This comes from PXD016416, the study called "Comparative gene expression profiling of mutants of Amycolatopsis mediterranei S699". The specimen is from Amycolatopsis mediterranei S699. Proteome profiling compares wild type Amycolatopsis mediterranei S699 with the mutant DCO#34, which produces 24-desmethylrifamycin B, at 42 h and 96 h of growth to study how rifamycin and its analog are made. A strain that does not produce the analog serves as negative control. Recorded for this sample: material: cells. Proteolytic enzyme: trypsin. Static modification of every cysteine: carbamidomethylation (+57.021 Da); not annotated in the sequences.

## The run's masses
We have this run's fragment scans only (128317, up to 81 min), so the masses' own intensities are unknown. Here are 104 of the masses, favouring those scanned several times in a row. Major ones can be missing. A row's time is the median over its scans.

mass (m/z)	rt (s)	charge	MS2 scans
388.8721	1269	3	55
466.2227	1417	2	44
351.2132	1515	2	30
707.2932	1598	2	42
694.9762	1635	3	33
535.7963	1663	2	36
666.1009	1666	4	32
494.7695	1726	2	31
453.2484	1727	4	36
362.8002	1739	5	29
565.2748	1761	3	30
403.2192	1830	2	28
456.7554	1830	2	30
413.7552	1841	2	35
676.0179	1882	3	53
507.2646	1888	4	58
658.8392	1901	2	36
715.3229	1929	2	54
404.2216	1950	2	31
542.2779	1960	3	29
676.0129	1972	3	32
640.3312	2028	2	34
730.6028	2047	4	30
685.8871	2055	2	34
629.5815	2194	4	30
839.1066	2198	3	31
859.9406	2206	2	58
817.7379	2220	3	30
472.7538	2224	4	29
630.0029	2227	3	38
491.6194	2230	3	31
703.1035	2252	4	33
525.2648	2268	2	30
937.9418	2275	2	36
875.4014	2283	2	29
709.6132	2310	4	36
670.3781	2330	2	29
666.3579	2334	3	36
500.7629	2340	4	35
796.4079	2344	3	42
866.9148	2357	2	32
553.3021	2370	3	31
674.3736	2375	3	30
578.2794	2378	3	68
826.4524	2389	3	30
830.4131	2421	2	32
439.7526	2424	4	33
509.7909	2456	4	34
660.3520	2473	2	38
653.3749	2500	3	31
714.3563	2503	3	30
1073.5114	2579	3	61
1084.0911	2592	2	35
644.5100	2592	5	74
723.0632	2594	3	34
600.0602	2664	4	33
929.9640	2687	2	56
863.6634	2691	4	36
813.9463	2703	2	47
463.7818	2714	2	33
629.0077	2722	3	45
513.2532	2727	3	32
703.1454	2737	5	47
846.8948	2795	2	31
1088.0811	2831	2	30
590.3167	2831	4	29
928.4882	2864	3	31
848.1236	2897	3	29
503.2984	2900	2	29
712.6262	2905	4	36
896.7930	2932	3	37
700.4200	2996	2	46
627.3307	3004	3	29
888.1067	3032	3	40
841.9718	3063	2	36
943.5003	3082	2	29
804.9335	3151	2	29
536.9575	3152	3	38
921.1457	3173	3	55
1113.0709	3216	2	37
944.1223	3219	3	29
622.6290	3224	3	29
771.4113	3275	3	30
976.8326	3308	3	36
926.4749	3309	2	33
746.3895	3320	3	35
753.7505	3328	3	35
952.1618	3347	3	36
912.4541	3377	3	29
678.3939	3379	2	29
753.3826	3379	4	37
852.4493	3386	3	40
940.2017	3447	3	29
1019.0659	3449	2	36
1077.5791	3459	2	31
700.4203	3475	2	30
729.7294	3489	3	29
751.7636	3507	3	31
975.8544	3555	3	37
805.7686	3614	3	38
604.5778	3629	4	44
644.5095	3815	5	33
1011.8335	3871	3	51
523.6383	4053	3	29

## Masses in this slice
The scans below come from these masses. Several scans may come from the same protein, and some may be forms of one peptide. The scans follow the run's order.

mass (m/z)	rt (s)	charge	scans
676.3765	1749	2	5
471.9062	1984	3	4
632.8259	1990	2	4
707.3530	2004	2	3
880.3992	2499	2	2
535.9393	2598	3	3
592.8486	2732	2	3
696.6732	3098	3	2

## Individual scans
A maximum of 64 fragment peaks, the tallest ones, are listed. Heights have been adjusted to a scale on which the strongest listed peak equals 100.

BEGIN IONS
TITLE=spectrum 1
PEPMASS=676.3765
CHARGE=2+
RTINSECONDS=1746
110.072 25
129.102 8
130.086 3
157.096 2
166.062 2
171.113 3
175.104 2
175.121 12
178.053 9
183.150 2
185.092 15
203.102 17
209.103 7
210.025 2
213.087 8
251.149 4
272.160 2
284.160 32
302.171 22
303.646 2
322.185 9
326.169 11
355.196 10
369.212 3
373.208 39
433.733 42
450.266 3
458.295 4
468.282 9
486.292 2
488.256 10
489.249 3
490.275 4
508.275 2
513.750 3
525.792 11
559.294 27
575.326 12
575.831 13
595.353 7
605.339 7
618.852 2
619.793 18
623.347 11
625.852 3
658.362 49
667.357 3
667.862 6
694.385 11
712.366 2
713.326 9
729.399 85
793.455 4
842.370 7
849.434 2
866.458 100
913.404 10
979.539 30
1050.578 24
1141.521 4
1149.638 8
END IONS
Fragment assignments:
m/z 175.121: y(1)
m/z 488.256: y(4)
m/z 559.294: y(5)
m/z 658.362: y(6)
m/z 729.399: y(7)
m/z 866.458: y(8)
m/z 433.733: y(8)++
m/z 979.539: y(9)
m/z 490.275: y(9)++
m/z 1050.578: y(10)
m/z 525.792: y(10)++
m/z 1149.638: y(11)
m/z 575.326: y(11)++
m/z 625.852: y(12)++
m/z 203.102: b(2)
m/z 302.171: b(3)
m/z 373.208: b(4)
m/z 486.292: b(5)
m/z 623.347: b(6)
m/z 694.385: b(7)
m/z 793.455: b(8)
m/z 712.366: y(7)-NH3
m/z 849.434: y(8)-NH3
m/z 185.092: b(2)-H2O
m/z 284.160: b(3)-H2O
m/z 355.196: b(4)-H2O
m/z 468.282: b(5)-H2O
m/z 605.339: b(6)-H2O
m/z 458.295: a(5)
m/z 595.353: a(6)
m/z 667.862: p-NH3++
m/z 171.113: internal VA
m/z 209.103: internal HA
m/z 251.149: internal LH
m/z 272.160: internal TVA
m/z 322.185: internal ALH
m/z 110.072: Imm-H
m/z 575.831: y(11)++ isotope
Match: TTVALHAVANAQR (prob. 99%)

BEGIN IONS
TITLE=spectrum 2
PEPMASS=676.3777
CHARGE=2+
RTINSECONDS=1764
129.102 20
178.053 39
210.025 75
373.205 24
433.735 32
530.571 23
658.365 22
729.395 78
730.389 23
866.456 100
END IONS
The same precursor as scan 1 and at about the same time. Recurring here: scan 1's b(4), y(6), y(7), y(8) and y(8)++.
Fragment assignments:
m/z 658.365: y(6)
m/z 729.395: y(7)
m/z 866.456: y(8)
m/z 433.735: y(8)++
m/z 373.205: b(4)
Match: TTVALHAVANAQR (prob. 90%)

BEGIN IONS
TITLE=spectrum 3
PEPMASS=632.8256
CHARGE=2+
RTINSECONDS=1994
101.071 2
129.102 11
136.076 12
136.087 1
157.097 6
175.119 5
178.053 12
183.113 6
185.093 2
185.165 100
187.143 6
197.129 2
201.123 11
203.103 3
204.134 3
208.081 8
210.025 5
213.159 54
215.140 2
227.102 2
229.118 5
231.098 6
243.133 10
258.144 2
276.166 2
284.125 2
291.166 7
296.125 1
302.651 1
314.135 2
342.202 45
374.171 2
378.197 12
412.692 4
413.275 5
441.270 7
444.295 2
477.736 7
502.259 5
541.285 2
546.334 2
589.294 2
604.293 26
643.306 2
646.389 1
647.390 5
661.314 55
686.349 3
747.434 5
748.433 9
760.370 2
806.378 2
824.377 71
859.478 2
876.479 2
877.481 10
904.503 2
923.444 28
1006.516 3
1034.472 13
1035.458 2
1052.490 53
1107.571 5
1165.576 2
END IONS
Fragment assignments:
m/z 204.134: y(2)
m/z 291.166: y(3)
m/z 378.197: y(4)
m/z 604.293: y(6)
m/z 302.651: y(6)++
m/z 661.314: y(7)
m/z 824.377: y(8)
m/z 412.692: y(8)++
m/z 923.444: y(9)
m/z 1052.490: y(10)
m/z 1165.576: y(11)
m/z 213.159: b(2)
m/z 342.202: b(3)
m/z 441.270: b(4)
m/z 129.102: y(1)-H2O
m/z 643.306: y(7)-H2O
m/z 1034.472: y(10)-H2O
m/z 1035.458: y(10)-NH3
m/z 185.165: a(2)
m/z 413.275: a(4)
m/z 201.123: internal EV-CO
m/z 215.140: internal IE-CO
m/z 227.102: internal PE
m/z 229.118: internal EV
m/z 243.133: internal IE
m/z 284.125: internal GPE
m/z 296.125: internal PES-H2O
m/z 314.135: internal PES
m/z 136.076: Imm-Y
Match: VIEVYGPESSGK (prob. 99%)
Probably mixed in: GVTEETTTGVLR [z=2] - b(2) 157.097, y(1) 175.119, b(3) 258.144, y(4) 444.295, y(6) 646.389, y(7) 747.434, y(8) 876.479

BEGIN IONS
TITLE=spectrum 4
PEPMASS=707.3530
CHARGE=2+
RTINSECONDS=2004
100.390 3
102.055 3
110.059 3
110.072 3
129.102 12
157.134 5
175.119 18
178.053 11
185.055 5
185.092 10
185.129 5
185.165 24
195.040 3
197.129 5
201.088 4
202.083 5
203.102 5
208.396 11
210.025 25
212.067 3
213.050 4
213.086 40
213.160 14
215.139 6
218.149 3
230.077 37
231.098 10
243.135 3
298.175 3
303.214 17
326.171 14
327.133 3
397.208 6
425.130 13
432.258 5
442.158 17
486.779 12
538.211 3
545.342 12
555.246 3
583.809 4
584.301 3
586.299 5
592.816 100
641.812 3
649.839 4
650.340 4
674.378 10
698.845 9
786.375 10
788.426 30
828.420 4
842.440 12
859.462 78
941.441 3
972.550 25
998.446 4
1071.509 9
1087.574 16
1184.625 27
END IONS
Fragment assignments:
m/z 175.119: y(1)
m/z 303.214: y(2)
m/z 432.258: y(3)
m/z 545.342: y(4)
m/z 674.378: y(5)
m/z 788.426: y(6)
m/z 859.462: y(7)
m/z 972.550: y(8)
m/z 486.779: y(8)++
m/z 1087.574: y(9)
m/z 1184.625: y(10)
m/z 592.816: y(10)++
m/z 649.839: y(11)++
m/z 230.077: b(2)
m/z 327.133: b(3)
m/z 442.158: b(4)
m/z 555.246: b(5)
m/z 842.440: y(7)-NH3
m/z 583.809: y(10)-H2O++
m/z 584.301: y(10)-NH3++
m/z 212.067: b(2)-H2O
m/z 213.050: b(2)-NH3
m/z 425.130: b(4)-NH3
m/z 538.211: b(5)-NH3
m/z 202.083: a(2)
m/z 698.845: p-NH3++
m/z 157.134: internal IA-CO
m/z 185.092: internal PD-CO
m/z 185.129: internal IA
m/z 213.086: internal PD
m/z 215.139: internal EI-CO
m/z 243.135: internal EI
m/z 326.171: internal PDI
m/z 397.208: internal PDIA
m/z 102.055: Imm-E
m/z 650.340: y(11)++ isotope
Match: DNPDIANEIEKR (prob. 99%)

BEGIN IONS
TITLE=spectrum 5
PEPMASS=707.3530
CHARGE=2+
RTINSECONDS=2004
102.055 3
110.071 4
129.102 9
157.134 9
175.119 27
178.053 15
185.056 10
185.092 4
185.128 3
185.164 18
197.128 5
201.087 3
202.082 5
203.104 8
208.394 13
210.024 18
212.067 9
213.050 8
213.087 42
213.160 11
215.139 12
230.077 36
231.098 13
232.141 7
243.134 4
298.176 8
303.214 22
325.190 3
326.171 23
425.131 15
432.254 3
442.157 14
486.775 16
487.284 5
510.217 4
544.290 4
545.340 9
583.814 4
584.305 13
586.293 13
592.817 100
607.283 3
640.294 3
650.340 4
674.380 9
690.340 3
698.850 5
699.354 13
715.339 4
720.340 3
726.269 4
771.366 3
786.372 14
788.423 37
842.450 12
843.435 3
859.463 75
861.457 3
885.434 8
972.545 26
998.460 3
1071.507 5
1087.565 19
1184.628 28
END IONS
Same precursor as scan 4 and at about the same time. The peaks in common include scan 4's y(5), y(6), y(7), y(8), y(8)++, y(9), y(10) and y(10)++.
Fragment assignments:
m/z 175.119: y(1)
m/z 303.214: y(2)
m/z 432.254: y(3)
m/z 545.340: y(4)
m/z 674.380: y(5)
m/z 788.423: y(6)
m/z 859.463: y(7)
m/z 972.545: y(8)
m/z 486.775: y(8)++
m/z 1087.565: y(9)
m/z 544.290: y(9)++
m/z 1184.628: y(10)
m/z 592.817: y(10)++
m/z 230.077: b(2)
m/z 442.157: b(4)
m/z 583.814: y(10)-H2O++
m/z 584.305: y(10)-NH3++
m/z 212.067: b(2)-H2O
m/z 213.050: b(2)-NH3
m/z 425.131: b(4)-NH3
m/z 202.082: a(2)
m/z 157.134: internal IA-CO
m/z 185.092: internal PD-CO
m/z 185.128: internal IA
m/z 213.087: internal PD
m/z 215.139: internal EI-CO
m/z 243.134: internal EI
m/z 326.171: internal PDI
m/z 640.294: internal PDIANE
m/z 102.055: Imm-E
Match: DNPDIANEIEKR (prob. 99%)

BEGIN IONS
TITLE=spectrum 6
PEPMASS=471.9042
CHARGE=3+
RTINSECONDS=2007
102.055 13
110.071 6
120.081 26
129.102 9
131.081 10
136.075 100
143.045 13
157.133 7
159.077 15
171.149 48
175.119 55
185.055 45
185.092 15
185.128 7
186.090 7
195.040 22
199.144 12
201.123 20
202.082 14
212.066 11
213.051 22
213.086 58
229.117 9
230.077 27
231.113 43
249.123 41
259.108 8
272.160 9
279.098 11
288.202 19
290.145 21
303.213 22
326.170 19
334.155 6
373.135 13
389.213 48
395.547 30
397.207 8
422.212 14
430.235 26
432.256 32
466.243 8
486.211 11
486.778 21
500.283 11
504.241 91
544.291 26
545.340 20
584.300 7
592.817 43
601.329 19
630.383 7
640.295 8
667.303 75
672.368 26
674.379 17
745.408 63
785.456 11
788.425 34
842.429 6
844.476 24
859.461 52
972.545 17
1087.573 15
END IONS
Same neutral mass as scan 4, in a different charge state and at about the same time. Shared peaks include scan 4's y(4), y(5), y(6), y(7), y(8), y(8)++, y(9) and y(10)++.
Fragment assignments:
m/z 175.119: y(1)
m/z 303.213: y(2)
m/z 432.256: y(3)
m/z 545.340: y(4)
m/z 674.379: y(5)
m/z 788.425: y(6)
m/z 859.461: y(7)
m/z 430.235: y(7)++
m/z 972.545: y(8)
m/z 486.778: y(8)++
m/z 1087.573: y(9)
m/z 544.291: y(9)++
m/z 592.817: y(10)++
m/z 395.547: y(10)+++
m/z 230.077: b(2)
m/z 842.429: y(7)-NH3
m/z 584.300: y(10)-NH3++
m/z 212.066: b(2)-H2O
m/z 213.051: b(2)-NH3
m/z 202.082: a(2)
m/z 326.170: internal PDI
m/z 397.207: internal PDIA
m/z 640.295: internal PDIANE
m/z 102.055: Imm-E
Match: DNPDIANEIEKR (prob. 99%)

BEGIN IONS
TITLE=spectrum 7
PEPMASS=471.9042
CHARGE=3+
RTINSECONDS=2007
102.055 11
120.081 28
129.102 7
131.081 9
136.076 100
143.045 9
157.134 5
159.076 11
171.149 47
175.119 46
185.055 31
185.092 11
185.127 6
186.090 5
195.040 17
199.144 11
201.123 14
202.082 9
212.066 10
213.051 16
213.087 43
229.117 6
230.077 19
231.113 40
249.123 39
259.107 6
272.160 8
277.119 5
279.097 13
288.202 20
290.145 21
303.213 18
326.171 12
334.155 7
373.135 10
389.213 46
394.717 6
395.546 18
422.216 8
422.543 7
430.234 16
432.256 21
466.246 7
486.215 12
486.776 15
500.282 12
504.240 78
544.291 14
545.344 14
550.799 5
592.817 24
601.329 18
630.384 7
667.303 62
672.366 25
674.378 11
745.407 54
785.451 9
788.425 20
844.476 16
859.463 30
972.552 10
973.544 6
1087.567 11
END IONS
Same precursor as scan 6 and at about the same time. Recurring here: scan 6's y(7), y(7)++, y(8), y(8)++, y(9), y(9)++, y(10)++ and y(10)+++.
Fragment assignments:
m/z 175.119: y(1)
m/z 303.213: y(2)
m/z 432.256: y(3)
m/z 545.344: y(4)
m/z 674.378: y(5)
m/z 788.425: y(6)
m/z 394.717: y(6)++
m/z 859.463: y(7)
m/z 430.234: y(7)++
m/z 972.552: y(8)
m/z 486.776: y(8)++
m/z 1087.567: y(9)
m/z 544.291: y(9)++
m/z 592.817: y(10)++
m/z 395.546: y(10)+++
m/z 230.077: b(2)
m/z 212.066: b(2)-H2O
m/z 213.051: b(2)-NH3
m/z 202.082: a(2)
m/z 326.171: internal PDI
m/z 486.215: internal NEIE
m/z 102.055: Imm-E
Match: DNPDIANEIEKR (prob. 99%)

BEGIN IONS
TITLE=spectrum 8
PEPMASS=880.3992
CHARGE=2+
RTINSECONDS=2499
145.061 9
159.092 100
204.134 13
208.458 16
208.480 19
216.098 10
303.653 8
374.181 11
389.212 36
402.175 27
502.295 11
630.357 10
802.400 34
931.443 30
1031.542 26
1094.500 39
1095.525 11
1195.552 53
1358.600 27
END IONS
Fragment assignments:
m/z 204.134: y(2)
m/z 389.212: y(4)
m/z 502.295: y(5)
m/z 630.357: y(6)
m/z 802.400: y(8)
m/z 931.443: y(9)
m/z 1094.500: y(10)
m/z 1195.552: y(11)
m/z 1358.600: y(12)
m/z 145.061: b(2)
m/z 216.098: b(3)
m/z 402.175: b(4)
m/z 374.181: a(4)
m/z 159.092: Imm-W
Match: SGAWYTYEGDQLGQGK (prob. 99%)

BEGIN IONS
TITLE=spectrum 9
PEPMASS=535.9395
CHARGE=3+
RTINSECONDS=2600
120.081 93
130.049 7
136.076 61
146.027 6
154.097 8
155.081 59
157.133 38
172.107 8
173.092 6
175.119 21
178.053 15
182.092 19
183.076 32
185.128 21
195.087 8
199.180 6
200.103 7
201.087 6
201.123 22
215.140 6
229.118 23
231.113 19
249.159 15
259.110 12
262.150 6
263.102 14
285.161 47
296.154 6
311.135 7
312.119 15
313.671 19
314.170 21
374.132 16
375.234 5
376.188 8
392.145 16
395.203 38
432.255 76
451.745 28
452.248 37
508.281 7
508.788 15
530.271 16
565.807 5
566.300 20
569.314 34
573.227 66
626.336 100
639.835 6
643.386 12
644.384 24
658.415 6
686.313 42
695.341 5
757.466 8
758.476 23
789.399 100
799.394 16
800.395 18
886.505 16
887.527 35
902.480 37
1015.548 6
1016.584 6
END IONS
Fragment assignments:
m/z 175.119: y(1)
m/z 262.150: y(2)
m/z 375.234: y(3)
m/z 432.255: y(4)
m/z 569.314: y(5)
m/z 285.161: y(5)++
m/z 626.336: y(6)
m/z 313.671: y(6)++
m/z 789.399: y(7)
m/z 395.203: y(7)++
m/z 902.480: y(8)
m/z 451.745: y(8)++
m/z 200.103: b(2)
m/z 695.341: y(12)-NH3++
m/z 182.092: b(2)-H2O
m/z 183.076: b(2)-NH3
m/z 311.135: b(3)-H2O
m/z 312.119: b(3)-NH3
m/z 573.227: b(5)-H2O
m/z 686.313: b(6)-H2O
m/z 799.394: b(7)-H2O
m/z 172.107: a(2)
m/z 173.092: internal AE-CO
m/z 195.087: internal GH
m/z 201.087: internal AE
m/z 201.123: internal IS
m/z 229.118: internal DI
m/z 263.102: internal FD
m/z 374.132: internal EFD-H2O
m/z 376.188: internal FDI
m/z 392.145: internal EFD
m/z 120.081: Imm-F
m/z 136.076: Imm-Y
Match: QAEFDILYGHGISR (prob. 99%)

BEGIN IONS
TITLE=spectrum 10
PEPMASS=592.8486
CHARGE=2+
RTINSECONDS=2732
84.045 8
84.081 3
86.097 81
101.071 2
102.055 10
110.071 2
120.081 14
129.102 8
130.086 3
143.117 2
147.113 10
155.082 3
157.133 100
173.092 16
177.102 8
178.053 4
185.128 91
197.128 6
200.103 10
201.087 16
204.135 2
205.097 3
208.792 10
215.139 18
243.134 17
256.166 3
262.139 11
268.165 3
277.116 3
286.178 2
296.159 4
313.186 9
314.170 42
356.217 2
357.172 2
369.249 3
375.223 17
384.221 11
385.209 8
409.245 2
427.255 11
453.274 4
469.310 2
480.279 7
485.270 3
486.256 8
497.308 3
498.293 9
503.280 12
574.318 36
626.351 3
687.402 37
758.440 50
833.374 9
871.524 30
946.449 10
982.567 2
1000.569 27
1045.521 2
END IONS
Fragment assignments:
m/z 147.113: y(1)
m/z 262.139: y(2)
m/z 375.223: y(3)
m/z 503.280: y(4)
m/z 574.318: y(5)
m/z 687.402: y(6)
m/z 758.440: y(7)
m/z 871.524: y(8)
m/z 1000.569: y(9)
m/z 185.128: b(2)
m/z 314.170: b(3)
m/z 427.255: b(4)
m/z 498.293: b(5)
m/z 129.102: y(1)-H2O
m/z 130.086: y(1)-NH3
m/z 485.270: y(4)-H2O
m/z 486.256: y(4)-NH3
m/z 296.159: b(3)-H2O
m/z 409.245: b(4)-H2O
m/z 480.279: b(5)-H2O
m/z 157.133: a(2)
m/z 286.178: a(3)
m/z 200.103: internal AQ
m/z 215.139: internal LE-CO
m/z 243.134: internal LE
m/z 256.166: internal ALA
m/z 313.186: internal LAQ
m/z 356.217: internal LEL
m/z 369.249: internal LALA
m/z 384.221: internal ALAQ
m/z 84.045: Imm-E-H2O
m/z 84.081: Imm-K-NH3
m/z 86.097: Imm-L/I
m/z 101.071: Imm-Q
m/z 102.055: Imm-E
Match: ALELALAQIDK (prob. 99%)

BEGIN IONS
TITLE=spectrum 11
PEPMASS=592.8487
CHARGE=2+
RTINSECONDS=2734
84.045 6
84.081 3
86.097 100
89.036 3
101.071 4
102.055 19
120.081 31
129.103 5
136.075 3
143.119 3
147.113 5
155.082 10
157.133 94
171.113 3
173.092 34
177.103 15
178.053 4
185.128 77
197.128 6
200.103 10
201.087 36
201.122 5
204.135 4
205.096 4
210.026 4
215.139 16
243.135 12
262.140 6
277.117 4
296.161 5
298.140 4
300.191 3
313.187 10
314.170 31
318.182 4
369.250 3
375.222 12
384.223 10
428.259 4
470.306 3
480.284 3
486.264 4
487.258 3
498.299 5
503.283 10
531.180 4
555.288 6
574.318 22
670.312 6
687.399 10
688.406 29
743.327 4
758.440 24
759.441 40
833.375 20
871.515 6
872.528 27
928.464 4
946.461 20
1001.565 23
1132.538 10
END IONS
Same precursor as scan 10 and at about the same time. Shared peaks include scan 10's y(1), y(2), y(3), y(4), y(5), y(6), y(7) and y(8).
Fragment assignments:
m/z 147.113: y(1)
m/z 262.140: y(2)
m/z 375.222: y(3)
m/z 503.283: y(4)
m/z 574.318: y(5)
m/z 687.399: y(6)
m/z 758.440: y(7)
m/z 871.515: y(8)
m/z 185.128: b(2)
m/z 314.170: b(3)
m/z 498.299: b(5)
m/z 129.103: y(1)-H2O
m/z 486.264: y(4)-NH3
m/z 296.161: b(3)-H2O
m/z 480.284: b(5)-H2O
m/z 157.133: a(2)
m/z 200.103: internal AQ
m/z 215.139: internal LE-CO
m/z 243.135: internal LE
m/z 313.187: internal LAQ
m/z 369.250: internal LALA
m/z 384.223: internal ALAQ
m/z 84.045: Imm-E-H2O
m/z 84.081: Imm-K-NH3
m/z 86.097: Imm-L/I
m/z 101.071: Imm-Q
m/z 102.055: Imm-E
Match: ALELALAQIDK (prob. 99%)
Probably mixed in: AEIGFESVLYDDHVGK [z=3] - b(2) 201.087, y(2) 204.135, y(5) 555.288, y(6) 670.312, y(7) 833.375, y(8) 946.461

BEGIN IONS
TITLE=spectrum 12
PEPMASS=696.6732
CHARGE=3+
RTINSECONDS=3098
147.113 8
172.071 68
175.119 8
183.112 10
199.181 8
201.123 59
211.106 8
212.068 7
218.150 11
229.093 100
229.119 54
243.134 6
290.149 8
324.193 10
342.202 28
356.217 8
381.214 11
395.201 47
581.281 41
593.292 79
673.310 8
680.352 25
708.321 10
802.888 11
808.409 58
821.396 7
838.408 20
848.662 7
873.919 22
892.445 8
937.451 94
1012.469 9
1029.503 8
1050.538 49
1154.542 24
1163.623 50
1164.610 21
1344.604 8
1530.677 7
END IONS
Fragment assignments:
m/z 147.113: y(1)
m/z 218.150: y(2)
m/z 381.214: y(3)
m/z 593.292: y(5)
m/z 708.321: y(6)
m/z 821.396: y(7)
m/z 892.445: y(8)
m/z 1029.503: y(9)
m/z 1344.604: y(12)
m/z 802.888: y(14)++
m/z 838.408: y(15)++
m/z 873.919: y(16)++
m/z 172.071: b(2)
m/z 229.093: b(3)
m/z 201.123: y(2)-NH3
m/z 1012.469: y(9)-NH3
m/z 212.068: b(3)-NH3
m/z 395.201: b(5)-H2O
m/z 290.149: internal AAF
Match: NGGIAAFIDAEHALDPDYAK (prob. 99%)
Probably mixed in: EVLLEQVWGYR [z=2] - y(1) 175.119, b(2) 229.119, b(3) 342.202, y(4) 581.281, y(5) 680.352, y(6) 808.409, y(7) 937.451, y(8) 1050.538, y(9) 1163.623

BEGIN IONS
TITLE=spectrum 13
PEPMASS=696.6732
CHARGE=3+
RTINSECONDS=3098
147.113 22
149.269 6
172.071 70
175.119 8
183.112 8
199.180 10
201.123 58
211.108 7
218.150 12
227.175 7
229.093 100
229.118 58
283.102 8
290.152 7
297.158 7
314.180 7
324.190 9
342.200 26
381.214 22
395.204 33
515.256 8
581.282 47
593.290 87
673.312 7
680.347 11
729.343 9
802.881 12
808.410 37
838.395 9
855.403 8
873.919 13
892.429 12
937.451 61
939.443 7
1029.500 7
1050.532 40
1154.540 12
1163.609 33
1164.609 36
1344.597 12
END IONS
The same precursor as scan 12 and at about the same time. The peaks in common include scan 12's y(3), y(5), y(8), y(9), y(12), y(14)++, y(15)++ and y(16)++.
Fragment assignments:
m/z 147.113: y(1)
m/z 218.150: y(2)
m/z 381.214: y(3)
m/z 593.290: y(5)
m/z 892.429: y(8)
m/z 1029.500: y(9)
m/z 515.256: y(9)++
m/z 1344.597: y(12)
m/z 729.343: y(13)++
m/z 802.881: y(14)++
m/z 838.395: y(15)++
m/z 873.919: y(16)++
m/z 172.071: b(2)
m/z 229.093: b(3)
m/z 201.123: y(2)-NH3
m/z 395.204: b(5)-H2O
m/z 290.152: internal AAF
Match: NGGIAAFIDAEHALDPDYAK (prob. 99%)
Probably mixed in: EVLLEQVWGYR [z=2] - y(1) 175.119, b(2) 229.118, b(3) 342.200, y(4) 581.282, y(5) 680.347, y(6) 808.410, y(7) 937.451, y(8) 1050.532

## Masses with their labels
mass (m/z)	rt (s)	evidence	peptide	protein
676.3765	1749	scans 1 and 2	TTVALHAVANAQR	recA
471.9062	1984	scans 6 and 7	DNPDIANEIEKR	recA
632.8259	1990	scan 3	VIEVYGPESSGK	recA
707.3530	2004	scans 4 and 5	DNPDIANEIEKR	recA
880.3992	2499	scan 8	SGAWYTYEGDQLGQGK	recA
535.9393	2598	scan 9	QAEFDILYGHGISR	recA
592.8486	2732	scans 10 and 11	ALELALAQIDK	recA
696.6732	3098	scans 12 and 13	NGGIAAFIDAEHALDPDYAK	recA

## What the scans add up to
- Scans 1, 2, 3, 4, 5, 6, 7, 8, 9, 10, 11, 12 and 13: 7 peptides of Protein RecA (recA, A0A9R0U7P0). These scans cover residues 10-20, 62-106, 258-271, 288-303 and 312-323 of its 348 residues.